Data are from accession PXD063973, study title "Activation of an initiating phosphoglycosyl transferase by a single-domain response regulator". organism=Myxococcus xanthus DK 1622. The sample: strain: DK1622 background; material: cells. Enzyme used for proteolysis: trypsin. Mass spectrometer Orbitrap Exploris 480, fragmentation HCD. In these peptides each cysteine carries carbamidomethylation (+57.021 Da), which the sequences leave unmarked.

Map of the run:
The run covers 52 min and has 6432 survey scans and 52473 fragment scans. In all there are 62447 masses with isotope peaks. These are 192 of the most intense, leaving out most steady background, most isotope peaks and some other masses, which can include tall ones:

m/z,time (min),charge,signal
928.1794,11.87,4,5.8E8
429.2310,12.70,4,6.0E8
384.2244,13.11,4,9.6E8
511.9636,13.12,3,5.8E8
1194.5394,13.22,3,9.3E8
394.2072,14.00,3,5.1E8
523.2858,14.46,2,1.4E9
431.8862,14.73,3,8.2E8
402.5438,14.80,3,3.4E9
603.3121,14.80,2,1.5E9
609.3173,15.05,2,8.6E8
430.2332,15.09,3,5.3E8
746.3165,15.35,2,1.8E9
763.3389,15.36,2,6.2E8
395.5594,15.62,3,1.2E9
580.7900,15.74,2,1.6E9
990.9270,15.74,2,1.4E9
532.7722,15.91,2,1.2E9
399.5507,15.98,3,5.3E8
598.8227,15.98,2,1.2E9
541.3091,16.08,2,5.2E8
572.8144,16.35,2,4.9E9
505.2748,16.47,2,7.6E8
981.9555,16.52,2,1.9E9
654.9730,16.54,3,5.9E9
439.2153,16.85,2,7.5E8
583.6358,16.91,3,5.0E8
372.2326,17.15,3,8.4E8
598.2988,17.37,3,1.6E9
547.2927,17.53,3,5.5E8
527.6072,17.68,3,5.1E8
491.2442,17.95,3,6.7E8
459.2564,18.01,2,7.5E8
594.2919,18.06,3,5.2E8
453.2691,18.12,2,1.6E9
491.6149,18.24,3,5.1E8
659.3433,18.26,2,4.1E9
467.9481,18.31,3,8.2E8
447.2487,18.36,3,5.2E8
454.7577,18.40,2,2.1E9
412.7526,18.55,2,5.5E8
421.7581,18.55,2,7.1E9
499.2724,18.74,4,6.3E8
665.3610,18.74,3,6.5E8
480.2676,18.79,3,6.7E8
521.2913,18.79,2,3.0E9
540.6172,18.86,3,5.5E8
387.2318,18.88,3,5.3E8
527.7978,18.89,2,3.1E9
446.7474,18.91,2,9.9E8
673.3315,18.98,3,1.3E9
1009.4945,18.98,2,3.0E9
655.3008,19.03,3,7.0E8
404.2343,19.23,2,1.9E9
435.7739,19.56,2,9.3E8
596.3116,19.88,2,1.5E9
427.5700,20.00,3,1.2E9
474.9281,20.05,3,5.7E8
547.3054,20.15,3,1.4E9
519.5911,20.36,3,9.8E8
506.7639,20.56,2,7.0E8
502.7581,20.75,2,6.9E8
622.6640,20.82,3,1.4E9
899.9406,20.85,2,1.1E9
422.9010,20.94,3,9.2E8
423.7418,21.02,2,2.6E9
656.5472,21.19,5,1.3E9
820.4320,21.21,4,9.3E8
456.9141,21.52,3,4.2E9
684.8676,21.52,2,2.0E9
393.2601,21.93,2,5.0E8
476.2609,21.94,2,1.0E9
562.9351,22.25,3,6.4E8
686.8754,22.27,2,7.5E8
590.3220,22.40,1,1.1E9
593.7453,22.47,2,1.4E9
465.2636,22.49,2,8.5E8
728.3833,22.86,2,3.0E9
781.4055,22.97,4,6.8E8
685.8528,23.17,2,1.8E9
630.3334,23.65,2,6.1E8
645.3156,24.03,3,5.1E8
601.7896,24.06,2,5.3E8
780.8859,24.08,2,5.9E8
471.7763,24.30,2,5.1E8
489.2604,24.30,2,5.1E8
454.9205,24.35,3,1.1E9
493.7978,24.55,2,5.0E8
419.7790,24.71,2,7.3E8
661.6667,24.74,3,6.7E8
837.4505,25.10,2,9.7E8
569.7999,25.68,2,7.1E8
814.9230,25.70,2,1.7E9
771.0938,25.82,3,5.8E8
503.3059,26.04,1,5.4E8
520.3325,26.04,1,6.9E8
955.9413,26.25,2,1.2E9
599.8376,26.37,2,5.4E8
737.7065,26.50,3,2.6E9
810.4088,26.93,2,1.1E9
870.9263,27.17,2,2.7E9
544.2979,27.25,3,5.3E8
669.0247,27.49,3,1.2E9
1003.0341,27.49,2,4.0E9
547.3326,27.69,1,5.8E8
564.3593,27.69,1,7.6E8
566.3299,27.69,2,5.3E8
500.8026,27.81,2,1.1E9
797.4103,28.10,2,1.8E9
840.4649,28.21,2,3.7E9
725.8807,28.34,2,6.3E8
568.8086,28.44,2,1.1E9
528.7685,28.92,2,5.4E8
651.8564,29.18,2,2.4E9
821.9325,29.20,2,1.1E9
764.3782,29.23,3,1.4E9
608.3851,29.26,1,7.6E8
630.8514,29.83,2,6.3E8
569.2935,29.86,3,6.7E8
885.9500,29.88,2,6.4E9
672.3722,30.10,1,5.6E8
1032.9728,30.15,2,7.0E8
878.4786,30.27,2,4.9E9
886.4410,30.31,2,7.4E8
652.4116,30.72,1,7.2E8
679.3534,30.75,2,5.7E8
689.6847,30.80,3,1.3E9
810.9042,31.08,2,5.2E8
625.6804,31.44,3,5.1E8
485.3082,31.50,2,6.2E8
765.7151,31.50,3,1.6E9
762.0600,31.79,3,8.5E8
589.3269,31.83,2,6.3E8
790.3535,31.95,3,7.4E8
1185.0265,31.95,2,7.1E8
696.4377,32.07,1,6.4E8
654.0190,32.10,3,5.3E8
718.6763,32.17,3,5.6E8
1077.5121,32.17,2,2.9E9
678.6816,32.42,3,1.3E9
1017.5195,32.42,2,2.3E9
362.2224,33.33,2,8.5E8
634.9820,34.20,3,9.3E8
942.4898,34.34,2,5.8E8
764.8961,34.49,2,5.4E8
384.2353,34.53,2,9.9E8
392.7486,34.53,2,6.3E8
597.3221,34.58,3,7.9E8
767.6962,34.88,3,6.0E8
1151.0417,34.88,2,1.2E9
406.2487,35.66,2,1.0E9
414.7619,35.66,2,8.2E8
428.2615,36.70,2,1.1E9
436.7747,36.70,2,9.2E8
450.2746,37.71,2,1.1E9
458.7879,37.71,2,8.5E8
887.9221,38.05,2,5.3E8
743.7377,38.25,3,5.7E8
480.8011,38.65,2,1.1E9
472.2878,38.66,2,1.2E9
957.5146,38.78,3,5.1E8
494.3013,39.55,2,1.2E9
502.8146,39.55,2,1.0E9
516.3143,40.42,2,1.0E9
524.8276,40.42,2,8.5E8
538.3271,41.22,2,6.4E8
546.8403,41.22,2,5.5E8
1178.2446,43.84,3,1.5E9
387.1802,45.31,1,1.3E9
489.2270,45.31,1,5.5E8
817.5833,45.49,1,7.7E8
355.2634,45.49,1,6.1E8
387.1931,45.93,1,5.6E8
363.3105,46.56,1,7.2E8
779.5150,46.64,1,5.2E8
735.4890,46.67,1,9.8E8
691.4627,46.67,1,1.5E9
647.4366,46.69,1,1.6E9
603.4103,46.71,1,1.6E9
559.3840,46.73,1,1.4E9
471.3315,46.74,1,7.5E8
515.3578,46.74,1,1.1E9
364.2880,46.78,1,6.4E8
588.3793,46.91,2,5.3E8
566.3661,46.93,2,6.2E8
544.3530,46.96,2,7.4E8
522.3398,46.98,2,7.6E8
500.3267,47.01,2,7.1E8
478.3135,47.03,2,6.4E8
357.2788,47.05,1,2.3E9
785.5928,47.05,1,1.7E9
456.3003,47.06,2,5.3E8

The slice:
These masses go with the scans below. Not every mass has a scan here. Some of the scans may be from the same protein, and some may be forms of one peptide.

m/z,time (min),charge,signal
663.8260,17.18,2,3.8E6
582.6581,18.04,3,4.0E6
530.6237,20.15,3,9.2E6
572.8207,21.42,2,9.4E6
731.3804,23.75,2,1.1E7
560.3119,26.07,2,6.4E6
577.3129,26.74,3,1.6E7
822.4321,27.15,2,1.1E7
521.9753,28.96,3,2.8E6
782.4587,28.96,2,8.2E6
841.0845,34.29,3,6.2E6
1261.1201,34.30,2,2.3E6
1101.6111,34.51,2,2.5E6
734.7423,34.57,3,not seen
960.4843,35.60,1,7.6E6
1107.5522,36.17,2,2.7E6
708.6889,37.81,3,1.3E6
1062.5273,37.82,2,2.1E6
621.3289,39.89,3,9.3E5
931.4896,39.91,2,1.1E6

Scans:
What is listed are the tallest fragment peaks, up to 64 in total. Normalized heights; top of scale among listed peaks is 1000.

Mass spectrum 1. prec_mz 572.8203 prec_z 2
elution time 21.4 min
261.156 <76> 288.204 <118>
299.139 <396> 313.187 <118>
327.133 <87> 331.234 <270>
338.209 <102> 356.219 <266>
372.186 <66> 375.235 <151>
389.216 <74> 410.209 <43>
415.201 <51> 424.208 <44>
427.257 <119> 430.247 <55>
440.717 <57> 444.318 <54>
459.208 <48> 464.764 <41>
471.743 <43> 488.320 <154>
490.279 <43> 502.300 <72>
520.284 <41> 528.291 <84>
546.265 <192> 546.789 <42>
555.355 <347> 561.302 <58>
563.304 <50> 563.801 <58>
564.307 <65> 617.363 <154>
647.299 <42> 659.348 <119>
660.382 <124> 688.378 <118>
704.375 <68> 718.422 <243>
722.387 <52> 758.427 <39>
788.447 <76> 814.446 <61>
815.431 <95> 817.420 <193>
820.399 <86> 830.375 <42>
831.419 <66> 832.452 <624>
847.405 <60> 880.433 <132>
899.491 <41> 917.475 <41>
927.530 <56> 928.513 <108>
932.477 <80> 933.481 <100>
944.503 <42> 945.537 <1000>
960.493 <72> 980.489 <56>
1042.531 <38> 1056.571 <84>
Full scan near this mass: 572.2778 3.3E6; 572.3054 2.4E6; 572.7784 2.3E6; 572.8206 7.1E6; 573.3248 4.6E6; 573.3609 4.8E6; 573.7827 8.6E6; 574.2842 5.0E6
ID: AQLNTEISLR
Estimated probability: 0.99
Alternative assignments: none
Source protein: Non-ribosomal peptide synthetase/polyketide synthase (MXAN_3779, Q1D5W2)
Identified fragments: 288.204 is y2+, 375.235 is y3+, 488.320 is y4+, 617.363 is y5+, 832.452 is y7+, 945.537 is y8+, 313.187 is b3+, 814.446 is y7-H2O+, 815.431 is y7-NH3+, 927.530 is y8-H2O+, 928.513 is y8-NH3+, 464.764 is y8-NH3++, 1056.571 is y9-NH3+, 528.291 is y9-H2O++, 564.307 is parent-NH3++

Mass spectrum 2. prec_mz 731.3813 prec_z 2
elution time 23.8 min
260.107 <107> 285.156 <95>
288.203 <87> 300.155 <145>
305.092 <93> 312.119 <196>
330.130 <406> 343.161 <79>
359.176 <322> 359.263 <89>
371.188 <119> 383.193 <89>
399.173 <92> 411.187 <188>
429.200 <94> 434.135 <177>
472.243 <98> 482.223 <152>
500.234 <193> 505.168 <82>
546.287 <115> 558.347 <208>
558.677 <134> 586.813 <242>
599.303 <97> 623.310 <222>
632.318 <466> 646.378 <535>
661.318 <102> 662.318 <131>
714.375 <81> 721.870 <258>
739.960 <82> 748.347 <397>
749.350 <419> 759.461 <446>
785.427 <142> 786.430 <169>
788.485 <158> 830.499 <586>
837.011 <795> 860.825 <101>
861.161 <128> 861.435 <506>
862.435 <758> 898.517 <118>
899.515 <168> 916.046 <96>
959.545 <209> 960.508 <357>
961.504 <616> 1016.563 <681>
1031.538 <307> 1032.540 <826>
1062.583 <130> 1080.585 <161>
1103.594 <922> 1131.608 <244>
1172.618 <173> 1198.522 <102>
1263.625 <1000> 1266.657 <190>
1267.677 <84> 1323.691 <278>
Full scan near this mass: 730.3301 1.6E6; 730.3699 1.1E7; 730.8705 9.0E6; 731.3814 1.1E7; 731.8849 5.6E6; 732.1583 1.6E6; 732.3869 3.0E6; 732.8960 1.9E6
ID: VVCSGEALSAELVK
Estimated probability: 0.99
Alternative assignments: none
Source protein: Non-ribosomal peptide synthetase/polyketide synthase (MXAN_3779, Q1D5W2)
Identified fragments: 359.263 is y3+, 646.378 is y6+, 759.461 is y7+, 830.499 is y8+, 959.545 is y9+, 1016.563 is y10+, 1103.594 is y11+, 1263.625 is y12+, 632.318 is y12++, 359.176 is b3+, 623.310 is y12-H2O++, 305.092 is internal-CSG, 434.135 is internal-CSGE

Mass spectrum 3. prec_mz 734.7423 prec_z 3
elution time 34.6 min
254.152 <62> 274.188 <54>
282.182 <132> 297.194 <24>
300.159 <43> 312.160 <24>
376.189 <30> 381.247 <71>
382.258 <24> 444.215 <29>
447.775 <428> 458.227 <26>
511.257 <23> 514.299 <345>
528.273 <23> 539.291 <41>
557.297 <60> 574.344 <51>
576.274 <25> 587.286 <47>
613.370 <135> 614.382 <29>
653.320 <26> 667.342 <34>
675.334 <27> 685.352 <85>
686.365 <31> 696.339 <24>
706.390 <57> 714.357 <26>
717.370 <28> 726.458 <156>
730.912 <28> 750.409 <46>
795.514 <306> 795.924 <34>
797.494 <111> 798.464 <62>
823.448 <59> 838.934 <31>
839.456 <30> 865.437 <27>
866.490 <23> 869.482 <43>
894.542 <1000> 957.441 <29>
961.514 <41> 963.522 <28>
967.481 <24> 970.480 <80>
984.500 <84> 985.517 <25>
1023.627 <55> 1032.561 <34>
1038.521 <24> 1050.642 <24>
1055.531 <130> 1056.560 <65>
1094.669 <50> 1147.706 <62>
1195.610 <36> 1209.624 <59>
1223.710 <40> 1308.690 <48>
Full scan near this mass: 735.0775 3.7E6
ID: IESQVQLADAPGVPALVPLER
Estimated probability: 0.99
Alternative assignments: none
Source protein: Non-ribosomal peptide synthetase/polyketide synthase (MXAN_3779, Q1D5W2)
Identified fragments: 514.299 is y4+, 613.370 is y5+, 726.458 is y6+, 797.494 is y7+, 894.542 is y8+, 447.775 is y8++, 1050.642 is y10+, 574.344 is y11++, 458.227 is b4+, 557.297 is b5+, 685.352 is b6+, 869.482 is b8+, 984.500 is b9+, 1055.531 is b10+, 1209.624 is b12+, 1308.690 is b13+, 312.160 is b3-H2O+, 539.291 is b5-H2O+, 667.342 is b6-H2O+, 967.481 is b9-NH3+, 1038.521 is b10-NH3+, 254.152 is internal-PGV, 282.182 is internal-PAL, 300.159 is internal-LAD

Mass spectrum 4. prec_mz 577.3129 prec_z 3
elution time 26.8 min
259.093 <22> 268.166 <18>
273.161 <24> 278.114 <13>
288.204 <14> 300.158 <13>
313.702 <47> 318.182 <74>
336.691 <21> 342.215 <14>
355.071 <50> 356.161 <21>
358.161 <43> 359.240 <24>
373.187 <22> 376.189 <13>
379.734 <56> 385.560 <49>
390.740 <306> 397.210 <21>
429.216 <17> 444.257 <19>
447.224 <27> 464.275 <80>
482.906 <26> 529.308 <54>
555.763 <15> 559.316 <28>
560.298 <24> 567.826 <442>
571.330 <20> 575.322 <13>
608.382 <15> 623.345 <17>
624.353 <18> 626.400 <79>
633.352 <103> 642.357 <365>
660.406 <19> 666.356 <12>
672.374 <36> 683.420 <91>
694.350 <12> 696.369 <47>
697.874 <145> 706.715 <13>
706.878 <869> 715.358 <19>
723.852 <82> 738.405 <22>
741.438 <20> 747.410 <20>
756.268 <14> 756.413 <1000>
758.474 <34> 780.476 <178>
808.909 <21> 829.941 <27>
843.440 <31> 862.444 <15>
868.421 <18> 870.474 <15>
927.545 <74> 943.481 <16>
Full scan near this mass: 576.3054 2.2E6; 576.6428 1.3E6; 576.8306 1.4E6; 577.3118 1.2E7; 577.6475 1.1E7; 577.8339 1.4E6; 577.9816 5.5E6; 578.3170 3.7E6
ID: AFVEEPGLEGLGSLRR
Estimated probability: 0.90
Alternative assignments: none
Source protein: Non-ribosomal peptide synthetase/polyketide synthase (MXAN_3779, Q1D5W2)
Identified fragments: 379.734 is y7++, 444.257 is y8++, 529.308 is y10++, 642.357 is y12++, 706.878 is y13++, 756.413 is y14++, 829.941 is y15++, 318.182 is b3+, 447.224 is b4+, 571.330 is y5-NH3+, 342.215 is y6-H2O++, 741.438 is y7-NH3+, 870.474 is y8-NH3+, 633.352 is y12-H2O++, 697.874 is y13-H2O++, 747.410 is y14-H2O++, 429.216 is b4-H2O+, 259.093 is internal-EE, 268.166 is internal-PGL, 300.158 is internal-GLE, 358.161 is internal-VEE, 376.189 is internal-FVE, 397.210 is internal-EPGL
Probable co-eluting peptide: QPFPGPGLAIR/2 at m/z 576.83, with 288.204 is y2+, 359.240 is y3+, 373.187 is b3+, 626.400 is y6+, 683.420 is y7+, 780.476 is y8+, 927.545 is y9+

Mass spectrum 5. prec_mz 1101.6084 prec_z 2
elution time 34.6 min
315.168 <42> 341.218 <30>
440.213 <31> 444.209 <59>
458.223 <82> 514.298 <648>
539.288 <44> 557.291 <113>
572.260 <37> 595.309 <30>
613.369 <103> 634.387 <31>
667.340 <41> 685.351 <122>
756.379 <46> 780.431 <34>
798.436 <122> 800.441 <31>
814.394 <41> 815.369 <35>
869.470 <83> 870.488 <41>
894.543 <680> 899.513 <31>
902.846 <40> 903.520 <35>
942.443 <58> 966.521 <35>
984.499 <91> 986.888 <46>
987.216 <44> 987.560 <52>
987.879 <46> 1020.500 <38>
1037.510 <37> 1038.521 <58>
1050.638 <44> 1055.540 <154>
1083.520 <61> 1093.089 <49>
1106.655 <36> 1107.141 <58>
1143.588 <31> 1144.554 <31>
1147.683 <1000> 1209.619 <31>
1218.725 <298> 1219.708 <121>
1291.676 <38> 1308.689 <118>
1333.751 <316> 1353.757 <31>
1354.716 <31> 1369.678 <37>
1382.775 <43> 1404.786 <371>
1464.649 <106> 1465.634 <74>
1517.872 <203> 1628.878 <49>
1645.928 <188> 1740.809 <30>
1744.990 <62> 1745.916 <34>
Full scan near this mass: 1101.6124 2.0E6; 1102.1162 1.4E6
The same neutral mass as scan 3, in a different charge state and at about the same time. Shared peaks include scan 3's b9+, b10+, b12+, b13+, y4+, y5+, y8+ and y10+.
ID: IESQVQLADAPGVPALVPLER
Estimated probability: 0.99
Alternative assignments: none
Source protein: Non-ribosomal peptide synthetase/polyketide synthase (MXAN_3779, Q1D5W2)
Identified fragments: 514.298 is y4+, 613.369 is y5+, 894.543 is y8+, 1050.638 is y10+, 1147.683 is y11+, 1218.725 is y12+, 1333.751 is y13+, 1404.786 is y14+, 1517.872 is y15+, 1645.928 is y16+, 1744.990 is y17+, 458.223 is b4+, 557.291 is b5+, 685.351 is b6+, 798.436 is b7+, 869.470 is b8+, 984.499 is b9+, 1055.540 is b10+, 1209.619 is b12+, 1308.689 is b13+, 1628.878 is y16-NH3+, 440.213 is b4-H2O+, 539.288 is b5-H2O+, 667.340 is b6-H2O+, 780.431 is b7-H2O+, 1038.521 is b10-NH3+, 1093.089 is parent-NH3++, 315.168 is internal-SQV, 341.218 is internal-VQL, 444.209 is internal-ESQV

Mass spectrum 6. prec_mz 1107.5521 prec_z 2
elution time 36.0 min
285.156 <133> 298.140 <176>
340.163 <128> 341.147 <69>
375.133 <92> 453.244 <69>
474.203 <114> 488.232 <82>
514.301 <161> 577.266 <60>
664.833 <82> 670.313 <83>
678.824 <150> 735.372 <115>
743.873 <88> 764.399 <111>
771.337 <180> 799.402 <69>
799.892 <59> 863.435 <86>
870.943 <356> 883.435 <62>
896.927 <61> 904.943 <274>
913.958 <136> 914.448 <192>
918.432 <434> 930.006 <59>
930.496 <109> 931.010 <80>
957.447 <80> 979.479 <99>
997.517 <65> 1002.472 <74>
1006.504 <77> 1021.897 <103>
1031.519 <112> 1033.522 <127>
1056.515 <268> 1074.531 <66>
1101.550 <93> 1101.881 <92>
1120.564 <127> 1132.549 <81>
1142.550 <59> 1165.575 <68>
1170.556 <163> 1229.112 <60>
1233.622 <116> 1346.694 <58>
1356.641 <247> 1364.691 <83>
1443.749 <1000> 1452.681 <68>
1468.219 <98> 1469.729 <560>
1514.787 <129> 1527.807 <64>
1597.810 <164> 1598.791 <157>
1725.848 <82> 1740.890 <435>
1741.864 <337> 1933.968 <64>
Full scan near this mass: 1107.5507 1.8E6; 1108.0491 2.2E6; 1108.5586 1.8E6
ID: GMVDAPEAPLTTLPLMSEADR
Estimated probability: 0.90
Alternative assignments: none
Source protein: Non-ribosomal peptide synthetase/polyketide synthase (MXAN_3779, Q1D5W2)
Identified fragments: 577.266 is y5+, 918.432 is y8+, 1031.519 is y9+, 1132.549 is y10+, 1233.622 is y11+, 1346.694 is y12+, 1443.749 is y13+, 1514.787 is y14+, 1740.890 is y16+, 870.943 is y16++, 474.203 is b5+, 771.337 is b8+, 1165.575 is b12-H2O+, 298.140 is internal-APE

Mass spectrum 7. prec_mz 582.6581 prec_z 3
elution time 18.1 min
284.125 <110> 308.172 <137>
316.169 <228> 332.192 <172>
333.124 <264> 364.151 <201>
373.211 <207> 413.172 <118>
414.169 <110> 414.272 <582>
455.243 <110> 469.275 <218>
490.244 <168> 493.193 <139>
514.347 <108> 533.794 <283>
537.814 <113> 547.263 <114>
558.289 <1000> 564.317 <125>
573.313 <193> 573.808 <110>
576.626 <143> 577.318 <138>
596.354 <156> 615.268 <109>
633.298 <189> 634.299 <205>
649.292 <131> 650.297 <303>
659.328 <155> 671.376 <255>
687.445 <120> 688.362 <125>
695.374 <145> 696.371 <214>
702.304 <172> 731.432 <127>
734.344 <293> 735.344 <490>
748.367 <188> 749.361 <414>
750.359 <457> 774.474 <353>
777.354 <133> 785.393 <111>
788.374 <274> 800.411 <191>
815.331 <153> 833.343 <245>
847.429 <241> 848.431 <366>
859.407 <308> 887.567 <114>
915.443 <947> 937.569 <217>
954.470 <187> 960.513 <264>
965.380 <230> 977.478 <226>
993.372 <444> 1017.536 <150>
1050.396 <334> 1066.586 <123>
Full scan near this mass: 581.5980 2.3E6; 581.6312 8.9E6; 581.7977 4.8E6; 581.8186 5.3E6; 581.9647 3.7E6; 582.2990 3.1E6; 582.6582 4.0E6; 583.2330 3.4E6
ID: RVVCSGEALSAELVKK
Estimated probability: 0.90
Alternative assignments: none
Source protein: Non-ribosomal peptide synthetase/polyketide synthase (MXAN_3779, Q1D5W2)
Identified fragments: 687.445 is y6+, 774.474 is y7+, 887.567 is y8+, 696.371 is y13++, 659.328 is b6+, 788.374 is b7+, 859.407 is b8+, 564.317 is y11-NH3++, 954.470 is b9-H2O+
Probable co-eluting peptide: TFDELPENAK/2 at m/z 582.28, with 332.192 is y3+, 364.151 is b3+, 493.193 is b4+, 558.289 is y5+, 671.376 is y6+, 915.443 is y8+

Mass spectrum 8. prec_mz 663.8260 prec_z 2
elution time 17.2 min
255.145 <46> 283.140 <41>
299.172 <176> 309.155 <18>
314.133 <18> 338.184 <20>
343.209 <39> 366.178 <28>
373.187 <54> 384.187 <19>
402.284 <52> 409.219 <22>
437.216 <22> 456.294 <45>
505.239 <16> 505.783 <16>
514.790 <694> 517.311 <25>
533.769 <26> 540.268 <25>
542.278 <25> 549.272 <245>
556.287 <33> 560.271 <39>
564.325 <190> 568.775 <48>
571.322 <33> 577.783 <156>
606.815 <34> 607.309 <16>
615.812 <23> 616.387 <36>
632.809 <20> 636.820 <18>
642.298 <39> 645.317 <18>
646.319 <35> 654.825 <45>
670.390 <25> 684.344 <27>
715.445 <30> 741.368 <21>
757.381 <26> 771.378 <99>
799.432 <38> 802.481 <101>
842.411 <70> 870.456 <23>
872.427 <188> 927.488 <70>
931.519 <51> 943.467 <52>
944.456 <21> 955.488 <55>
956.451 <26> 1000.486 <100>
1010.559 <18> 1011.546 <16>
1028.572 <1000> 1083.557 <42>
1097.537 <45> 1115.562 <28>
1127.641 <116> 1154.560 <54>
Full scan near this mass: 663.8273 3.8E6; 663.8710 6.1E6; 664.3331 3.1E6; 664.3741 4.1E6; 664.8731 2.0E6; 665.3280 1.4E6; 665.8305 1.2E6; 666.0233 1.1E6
ID: TAGPGATSQFAYR
Estimated probability: 0.99
Alternative assignments: none
Source protein: Non-ribosomal peptide synthetase/polyketide synthase (MXAN_3779, Q1D5W2)
Identified fragments: 338.184 is y2+, 409.219 is y3+, 556.287 is y4+, 684.344 is y5+, 872.427 is y7+, 943.467 is y8+, 1000.486 is y9+, 1097.537 is y10+, 549.272 is y10++, 1154.560 is y11+, 577.783 is y11++, 384.187 is b5+, 540.268 is y10-H2O++, 568.775 is y11-H2O++, 309.155 is b4-H2O+, 366.178 is b5-H2O+, 437.216 is b6-H2O+, 654.825 is parent-H2O++, 283.140 is internal-AGPG
Probable co-eluting peptide: AQVPESVVDKVR/2 at m/z 663.87, with 299.172 is b3+, 402.284 is y3+, 517.311 is y4+, 715.445 is y6+, 802.481 is y7+, 931.519 is y8+, 1028.572 is y9+, 1127.641 is y10+

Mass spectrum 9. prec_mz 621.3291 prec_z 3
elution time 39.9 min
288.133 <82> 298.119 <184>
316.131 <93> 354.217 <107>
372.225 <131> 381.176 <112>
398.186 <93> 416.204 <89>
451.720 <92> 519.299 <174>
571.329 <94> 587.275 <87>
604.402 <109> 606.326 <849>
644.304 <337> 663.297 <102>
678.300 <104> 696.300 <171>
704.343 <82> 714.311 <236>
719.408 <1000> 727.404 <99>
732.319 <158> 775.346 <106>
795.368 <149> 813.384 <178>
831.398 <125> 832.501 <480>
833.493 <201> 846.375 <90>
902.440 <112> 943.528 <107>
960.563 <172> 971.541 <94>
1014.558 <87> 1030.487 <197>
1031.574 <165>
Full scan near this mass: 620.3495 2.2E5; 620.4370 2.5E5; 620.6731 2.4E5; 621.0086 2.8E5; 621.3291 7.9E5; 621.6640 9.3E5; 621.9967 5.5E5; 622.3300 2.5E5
ID: EWVDTTVAQILSFQPK
Estimated probability: 0.99
Alternative assignments: none
Source protein: Non-ribosomal peptide synthetase/polyketide synthase (MXAN_3779, Q1D5W2)
Identified fragments: 372.225 is y3+, 519.299 is y4+, 606.326 is y5+, 719.408 is y6+, 832.501 is y7+, 960.563 is y8+, 1031.574 is y9+, 316.131 is b2+, 732.319 is b6+, 831.398 is b7+, 902.440 is b8+, 1030.487 is b9+, 354.217 is y3-H2O+, 943.528 is y8-NH3+, 1014.558 is y9-NH3+, 298.119 is b2-H2O+, 714.311 is b6-H2O+, 813.384 is b7-H2O+, 288.133 is a2+

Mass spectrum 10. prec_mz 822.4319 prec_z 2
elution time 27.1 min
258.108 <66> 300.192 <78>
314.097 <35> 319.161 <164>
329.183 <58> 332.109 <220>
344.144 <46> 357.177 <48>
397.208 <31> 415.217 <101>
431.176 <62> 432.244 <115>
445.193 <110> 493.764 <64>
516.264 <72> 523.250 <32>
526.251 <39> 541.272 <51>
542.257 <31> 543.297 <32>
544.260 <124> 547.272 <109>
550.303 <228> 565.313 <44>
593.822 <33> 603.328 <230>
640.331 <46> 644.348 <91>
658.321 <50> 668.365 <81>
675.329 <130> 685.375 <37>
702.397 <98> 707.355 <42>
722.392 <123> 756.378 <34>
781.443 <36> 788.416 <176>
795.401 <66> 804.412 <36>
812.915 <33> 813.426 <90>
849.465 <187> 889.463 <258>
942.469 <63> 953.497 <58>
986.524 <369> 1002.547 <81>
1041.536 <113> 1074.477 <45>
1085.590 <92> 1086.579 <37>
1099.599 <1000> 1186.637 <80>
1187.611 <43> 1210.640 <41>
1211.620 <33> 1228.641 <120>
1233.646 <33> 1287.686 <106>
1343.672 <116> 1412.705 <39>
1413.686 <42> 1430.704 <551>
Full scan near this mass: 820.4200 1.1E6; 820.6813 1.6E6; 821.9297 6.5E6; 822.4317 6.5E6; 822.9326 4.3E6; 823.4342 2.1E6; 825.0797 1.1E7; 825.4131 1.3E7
ID: AEGVTTVHFVPSMLR
Estimated probability: 0.99
Alternative assignments: none
Source protein: Non-ribosomal peptide synthetase/polyketide synthase (MXAN_3779, Q1D5W2)
Identified fragments: 603.328 is y5+, 702.397 is y6+, 849.465 is y7+, 986.524 is y8+, 493.764 is y8++, 1085.590 is y9+, 543.297 is y9++, 1186.637 is y10+, 593.822 is y10++, 1287.686 is y11+, 644.348 is y11++, 722.392 is y13++, 258.108 is b3+, 357.177 is b4+, 795.401 is b8+, 942.469 is b9+, 1041.536 is b10+, 685.375 is y6-NH3+, 640.331 is b7-H2O+, 329.183 is a4+, 813.426 is parent-H2O++

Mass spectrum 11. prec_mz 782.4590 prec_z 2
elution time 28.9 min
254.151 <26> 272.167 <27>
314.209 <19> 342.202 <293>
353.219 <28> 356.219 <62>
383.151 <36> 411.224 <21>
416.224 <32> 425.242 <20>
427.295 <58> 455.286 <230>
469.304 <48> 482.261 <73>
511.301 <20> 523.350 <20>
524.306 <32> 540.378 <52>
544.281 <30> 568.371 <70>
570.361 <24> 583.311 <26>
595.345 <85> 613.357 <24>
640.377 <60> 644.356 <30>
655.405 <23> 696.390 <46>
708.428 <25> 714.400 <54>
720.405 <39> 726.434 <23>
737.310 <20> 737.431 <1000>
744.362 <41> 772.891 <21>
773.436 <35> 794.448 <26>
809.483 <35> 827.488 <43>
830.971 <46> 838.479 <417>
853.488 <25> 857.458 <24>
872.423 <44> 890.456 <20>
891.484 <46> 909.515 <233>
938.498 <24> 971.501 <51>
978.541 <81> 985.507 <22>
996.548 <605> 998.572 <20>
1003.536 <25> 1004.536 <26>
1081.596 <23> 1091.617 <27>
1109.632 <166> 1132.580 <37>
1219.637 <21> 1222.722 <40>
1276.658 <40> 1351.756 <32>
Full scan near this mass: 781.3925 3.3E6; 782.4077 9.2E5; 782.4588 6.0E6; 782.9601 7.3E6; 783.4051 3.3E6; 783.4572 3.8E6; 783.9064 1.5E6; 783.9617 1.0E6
ID: LVELLSATPPPTVAR
Estimated probability: 0.99
Alternative assignments: none
Source protein: Non-ribosomal peptide synthetase/polyketide synthase (MXAN_3779, Q1D5W2)
Identified fragments: 640.377 is y6+, 737.431 is y7+, 838.479 is y8+, 909.515 is y9+, 996.548 is y10+, 1109.632 is y11+, 1222.722 is y12+, 1351.756 is y13+, 342.202 is b3+, 455.286 is b4+, 568.371 is b5+, 655.405 is b6+, 726.434 is b7+, 827.488 is b8+, 720.405 is y7-NH3+, 978.541 is y10-H2O+, 1091.617 is y11-H2O+, 708.428 is b7-H2O+, 809.483 is b8-H2O+, 314.209 is a3+, 427.295 is a4+, 540.378 is a5+, 356.219 is internal-ELL

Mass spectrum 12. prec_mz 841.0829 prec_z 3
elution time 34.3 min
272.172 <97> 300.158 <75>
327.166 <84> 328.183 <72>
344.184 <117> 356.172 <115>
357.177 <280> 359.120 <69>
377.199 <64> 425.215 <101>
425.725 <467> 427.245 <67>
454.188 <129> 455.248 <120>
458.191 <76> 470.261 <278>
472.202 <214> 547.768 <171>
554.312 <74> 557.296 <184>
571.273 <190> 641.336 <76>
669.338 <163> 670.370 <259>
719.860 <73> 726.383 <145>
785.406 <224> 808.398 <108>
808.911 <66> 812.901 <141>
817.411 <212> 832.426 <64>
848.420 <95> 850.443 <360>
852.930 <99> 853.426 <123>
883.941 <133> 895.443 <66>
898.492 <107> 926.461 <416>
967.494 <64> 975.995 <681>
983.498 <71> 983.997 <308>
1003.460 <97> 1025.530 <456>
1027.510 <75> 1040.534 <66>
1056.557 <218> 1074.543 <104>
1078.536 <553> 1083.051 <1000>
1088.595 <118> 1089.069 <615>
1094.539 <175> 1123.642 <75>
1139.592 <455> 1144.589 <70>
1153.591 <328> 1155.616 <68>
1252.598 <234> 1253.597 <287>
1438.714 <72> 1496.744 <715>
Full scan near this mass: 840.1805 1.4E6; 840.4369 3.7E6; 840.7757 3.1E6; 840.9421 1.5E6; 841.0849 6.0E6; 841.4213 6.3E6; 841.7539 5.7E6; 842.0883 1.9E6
ID: DGALDVVFAHPDEVGTLDLSPEPK
Estimated probability: 0.99
Alternative assignments: none
Source protein: Non-ribosomal peptide synthetase/polyketide synthase (MXAN_3779, Q1D5W2)
Identified fragments: 470.261 is y4+, 557.296 is y5+, 670.370 is y6+, 785.406 is y7+, 898.492 is y8+, 1056.557 is y10+, 1155.616 is y11+, 1496.744 is y14+, 852.930 is y16++, 926.461 is y17++, 975.995 is y18++, 1025.530 is y19++, 1083.051 is y20++, 1139.592 is y21++, 357.177 is b4+, 472.202 is b5+, 571.273 is b6+, 817.411 is b8+, 808.398 is y15-H2O++, 967.494 is y18-NH3++, 1074.543 is y20-NH3++, 454.188 is b5-H2O+, 300.158 is internal-ALD, 356.172 is internal-FAH, 853.426 is y16++ M+1

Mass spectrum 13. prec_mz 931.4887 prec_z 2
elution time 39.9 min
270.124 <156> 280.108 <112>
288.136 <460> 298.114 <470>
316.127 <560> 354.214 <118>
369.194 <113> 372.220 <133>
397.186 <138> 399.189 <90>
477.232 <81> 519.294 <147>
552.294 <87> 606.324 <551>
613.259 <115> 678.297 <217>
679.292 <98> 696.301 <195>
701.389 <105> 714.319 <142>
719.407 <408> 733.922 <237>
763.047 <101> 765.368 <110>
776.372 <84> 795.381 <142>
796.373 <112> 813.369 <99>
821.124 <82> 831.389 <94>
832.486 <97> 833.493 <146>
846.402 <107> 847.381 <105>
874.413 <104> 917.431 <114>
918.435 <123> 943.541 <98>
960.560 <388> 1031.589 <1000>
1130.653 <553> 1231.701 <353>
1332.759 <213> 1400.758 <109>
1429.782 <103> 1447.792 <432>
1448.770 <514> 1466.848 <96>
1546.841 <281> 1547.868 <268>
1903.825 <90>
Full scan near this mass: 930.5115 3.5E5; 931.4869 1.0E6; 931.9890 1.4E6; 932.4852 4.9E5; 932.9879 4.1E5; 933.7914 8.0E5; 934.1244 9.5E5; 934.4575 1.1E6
The same neutral mass as scan 9, in a different charge state and at about the same time. The peaks in common include that scan's b7+, y3+, y4+, y5+, y6+, y7+, y8+ and y9+.
ID: EWVDTTVAQILSFQPK
Estimated probability: 0.99
Alternative assignments: none
Source protein: Non-ribosomal peptide synthetase/polyketide synthase (MXAN_3779, Q1D5W2)
Identified fragments: 372.220 is y3+, 519.294 is y4+, 606.324 is y5+, 719.407 is y6+, 832.486 is y7+, 960.560 is y8+, 1031.589 is y9+, 1130.653 is y10+, 1231.701 is y11+, 1332.759 is y12+, 1447.792 is y13+, 1546.841 is y14+, 316.127 is b2+, 831.389 is b7+, 354.214 is y3-H2O+, 701.389 is y6-H2O+, 943.541 is y8-NH3+, 1429.782 is y13-H2O+, 298.114 is b2-H2O+, 397.186 is b3-H2O+, 613.259 is b5-H2O+, 714.319 is b6-H2O+, 813.369 is b7-H2O+, 288.136 is a2+

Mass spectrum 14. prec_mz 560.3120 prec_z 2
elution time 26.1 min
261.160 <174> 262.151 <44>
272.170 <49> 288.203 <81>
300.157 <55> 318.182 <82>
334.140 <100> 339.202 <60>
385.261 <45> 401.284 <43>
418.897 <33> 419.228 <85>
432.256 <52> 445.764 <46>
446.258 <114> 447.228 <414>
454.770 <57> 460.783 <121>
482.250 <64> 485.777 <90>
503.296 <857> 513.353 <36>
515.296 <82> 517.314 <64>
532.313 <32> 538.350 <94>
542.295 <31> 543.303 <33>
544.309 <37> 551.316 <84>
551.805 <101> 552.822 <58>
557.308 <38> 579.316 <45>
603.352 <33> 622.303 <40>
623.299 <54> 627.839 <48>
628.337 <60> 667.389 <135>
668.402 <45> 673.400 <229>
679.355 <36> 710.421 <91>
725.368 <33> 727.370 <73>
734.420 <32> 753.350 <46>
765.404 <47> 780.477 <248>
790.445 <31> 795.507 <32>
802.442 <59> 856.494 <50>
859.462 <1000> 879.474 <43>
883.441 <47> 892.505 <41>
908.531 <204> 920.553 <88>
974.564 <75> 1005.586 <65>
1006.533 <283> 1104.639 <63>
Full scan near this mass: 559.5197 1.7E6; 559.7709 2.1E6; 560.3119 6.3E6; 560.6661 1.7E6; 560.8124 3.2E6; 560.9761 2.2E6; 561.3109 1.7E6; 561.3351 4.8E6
ID: IFGEILGQSR
Estimated probability: 0.99
Alternative assignments: none
Source protein: Non-ribosomal peptide synthetase/polyketide synthase (MXAN_3779, Q1D5W2)
Identified fragments: 262.151 is y2+, 802.442 is y7+, 859.462 is y8+, 1006.533 is y9+, 261.160 is b2+, 318.182 is b3+, 447.228 is b4+, 542.295 is b5-H2O+, 419.228 is a4+, 300.157 is internal-GEI, 334.140 is internal-FGE

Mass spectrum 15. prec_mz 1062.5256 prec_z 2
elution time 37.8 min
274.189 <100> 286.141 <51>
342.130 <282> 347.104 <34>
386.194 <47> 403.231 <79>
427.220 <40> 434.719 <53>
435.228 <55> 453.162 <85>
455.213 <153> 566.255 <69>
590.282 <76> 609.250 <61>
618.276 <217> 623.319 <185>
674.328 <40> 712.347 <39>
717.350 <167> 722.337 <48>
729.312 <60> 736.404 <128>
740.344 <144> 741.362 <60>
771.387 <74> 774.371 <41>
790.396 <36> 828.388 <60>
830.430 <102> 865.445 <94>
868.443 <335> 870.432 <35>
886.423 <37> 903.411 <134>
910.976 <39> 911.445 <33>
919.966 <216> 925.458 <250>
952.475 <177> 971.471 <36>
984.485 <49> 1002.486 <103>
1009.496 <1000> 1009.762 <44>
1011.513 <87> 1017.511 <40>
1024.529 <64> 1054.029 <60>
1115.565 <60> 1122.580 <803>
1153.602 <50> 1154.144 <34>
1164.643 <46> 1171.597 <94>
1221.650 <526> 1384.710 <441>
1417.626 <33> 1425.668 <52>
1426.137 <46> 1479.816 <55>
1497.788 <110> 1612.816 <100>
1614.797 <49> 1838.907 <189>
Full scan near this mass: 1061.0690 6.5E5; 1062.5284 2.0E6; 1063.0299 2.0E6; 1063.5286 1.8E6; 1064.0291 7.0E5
ID: GVEPEDLYVLGSELGYEVR
Estimated probability: 0.99
Alternative assignments: none
Source protein: Non-ribosomal peptide synthetase/polyketide synthase (MXAN_3779, Q1D5W2)
Identified fragments: 274.189 is y2+, 403.231 is y3+, 623.319 is y5+, 736.404 is y6+, 865.445 is y7+, 952.475 is y8+, 1009.496 is y9+, 1122.580 is y10+, 1221.650 is y11+, 1384.710 is y12+, 1497.788 is y13+, 1612.816 is y14+, 1838.907 is y16+, 919.966 is y16++, 984.485 is y17++, 286.141 is b3+, 740.344 is b7+, 903.411 is b8+, 1002.486 is b9+, 1115.565 is b10+, 911.445 is y16-NH3++, 609.250 is b6-H2O+, 722.337 is b7-H2O+, 1054.029 is parent-NH3++, 342.130 is internal-PED, 455.213 is internal-VEPE, 618.276 is internal-PEDLY, 717.350 is internal-PEDLYV

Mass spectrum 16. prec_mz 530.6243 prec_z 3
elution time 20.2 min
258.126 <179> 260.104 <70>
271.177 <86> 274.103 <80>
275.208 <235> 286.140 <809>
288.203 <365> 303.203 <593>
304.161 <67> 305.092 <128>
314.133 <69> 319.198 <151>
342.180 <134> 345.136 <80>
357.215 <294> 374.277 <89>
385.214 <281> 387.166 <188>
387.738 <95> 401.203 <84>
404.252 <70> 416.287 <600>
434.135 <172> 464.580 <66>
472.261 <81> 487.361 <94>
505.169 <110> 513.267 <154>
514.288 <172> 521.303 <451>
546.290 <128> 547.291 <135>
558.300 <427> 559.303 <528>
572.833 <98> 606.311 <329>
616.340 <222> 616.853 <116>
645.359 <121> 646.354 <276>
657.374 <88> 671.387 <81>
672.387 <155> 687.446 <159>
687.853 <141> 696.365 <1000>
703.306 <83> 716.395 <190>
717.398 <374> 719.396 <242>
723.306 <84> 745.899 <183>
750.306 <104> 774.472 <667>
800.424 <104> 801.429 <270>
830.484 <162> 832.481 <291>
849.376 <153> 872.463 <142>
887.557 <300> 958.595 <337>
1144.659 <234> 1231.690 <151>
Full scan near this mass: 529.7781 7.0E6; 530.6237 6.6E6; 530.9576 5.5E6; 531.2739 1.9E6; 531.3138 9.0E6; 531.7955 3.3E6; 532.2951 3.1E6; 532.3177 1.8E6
Relative to scan 2, the neutral mass is about 128.10 Da heavier. Moved by the same mass: that scan's y3+ to 487.361 (y4+ here), y6+ to 774.472 (y7+ here), y7+ to 887.557 (y8+ here), y8+ to 958.595 (y9+ here), y10+ to 1144.659 (y11+ here).
ID: VVCSGEALSAELVKK
Estimated probability: 0.99
Alternative assignments: none
Source protein: Non-ribosomal peptide synthetase/polyketide synthase (MXAN_3779, Q1D5W2)
Identified fragments: 275.208 is y2+, 374.277 is y3+, 487.361 is y4+, 687.446 is y6+, 774.472 is y7+, 387.738 is y7++, 887.557 is y8+, 958.595 is y9+, 1144.659 is y11+, 572.833 is y11++, 1231.690 is y12+, 696.365 is y13++, 464.580 is y13+++, 745.899 is y14++, 703.306 is b7+, 687.853 is y13-NH3++, 274.103 is internal-SGE, 305.092 is internal-CSG, 401.203 is internal-EALS, 434.135 is internal-CSGE
Probable co-eluting peptide: WAELPTGGAR/2 at m/z 529.27, with 258.126 is b2+, 387.166 is b3+, 558.300 is y6+, 671.387 is y7+, 800.424 is y8+

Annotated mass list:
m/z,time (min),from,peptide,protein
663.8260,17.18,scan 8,TAGPGATSQFAYR,Non-ribosomal peptide synthetase/polyketide synthase (Q1D5W2)
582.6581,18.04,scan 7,RVVCSGEALSAELVKK,Non-ribosomal peptide synthetase/polyketide synthase (Q1D5W2)
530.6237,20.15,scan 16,VVCSGEALSAELVKK,Non-ribosomal peptide synthetase/polyketide synthase (Q1D5W2)
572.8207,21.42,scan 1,AQLNTEISLR,Non-ribosomal peptide synthetase/polyketide synthase (Q1D5W2)
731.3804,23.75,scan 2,VVCSGEALSAELVK,Non-ribosomal peptide synthetase/polyketide synthase (Q1D5W2)
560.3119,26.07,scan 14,IFGEILGQSR,Non-ribosomal peptide synthetase/polyketide synthase (Q1D5W2)
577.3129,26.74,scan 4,AFVEEPGLEGLGSLRR,Non-ribosomal peptide synthetase/polyketide synthase (Q1D5W2)
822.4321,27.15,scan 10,AEGVTTVHFVPSMLR,Non-ribosomal peptide synthetase/polyketide synthase (Q1D5W2)
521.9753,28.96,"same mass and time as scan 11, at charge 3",LVELLSATPPPTVAR,Non-ribosomal peptide synthetase/polyketide synthase (Q1D5W2)
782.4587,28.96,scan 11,LVELLSATPPPTVAR,Non-ribosomal peptide synthetase/polyketide synthase (Q1D5W2)
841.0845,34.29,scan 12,DGALDVVFAHPDEVGTLDLSPEPK,Non-ribosomal peptide synthetase/polyketide synthase (Q1D5W2)
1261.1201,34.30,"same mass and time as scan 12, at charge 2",DGALDVVFAHPDEVGTLDLSPEPK,Non-ribosomal peptide synthetase/polyketide synthase (Q1D5W2)
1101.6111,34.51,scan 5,IESQVQLADAPGVPALVPLER,Non-ribosomal peptide synthetase/polyketide synthase (Q1D5W2)
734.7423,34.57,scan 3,IESQVQLADAPGVPALVPLER,Non-ribosomal peptide synthetase/polyketide synthase (Q1D5W2)
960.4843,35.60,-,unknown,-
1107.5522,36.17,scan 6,GMVDAPEAPLTTLPLMSEADR,Non-ribosomal peptide synthetase/polyketide synthase (Q1D5W2)
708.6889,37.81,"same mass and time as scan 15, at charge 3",GVEPEDLYVLGSELGYEVR,Non-ribosomal peptide synthetase/polyketide synthase (Q1D5W2)
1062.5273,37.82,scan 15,GVEPEDLYVLGSELGYEVR,Non-ribosomal peptide synthetase/polyketide synthase (Q1D5W2)
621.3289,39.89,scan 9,EWVDTTVAQILSFQPK,Non-ribosomal peptide synthetase/polyketide synthase (Q1D5W2)
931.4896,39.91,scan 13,EWVDTTVAQILSFQPK,Non-ribosomal peptide synthetase/polyketide synthase (Q1D5W2)

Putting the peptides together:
- Scans 1, 2, 3, 4, 5, 6, 7, 8, 9, 10, 11, 12, 13, 14, 15 and 16: 14 peptides of Non-ribosomal peptide synthetase/polyketide synthase (MXAN_3779, Q1D5W2). These scans cover residues 1119-1139, 1388-1433, 1661-1676, 1802-1814, 1922-1936, 1949-1967, 1976-1999, 2088-2097, 2123-2132 and 2147-2167 of its 14274 residues.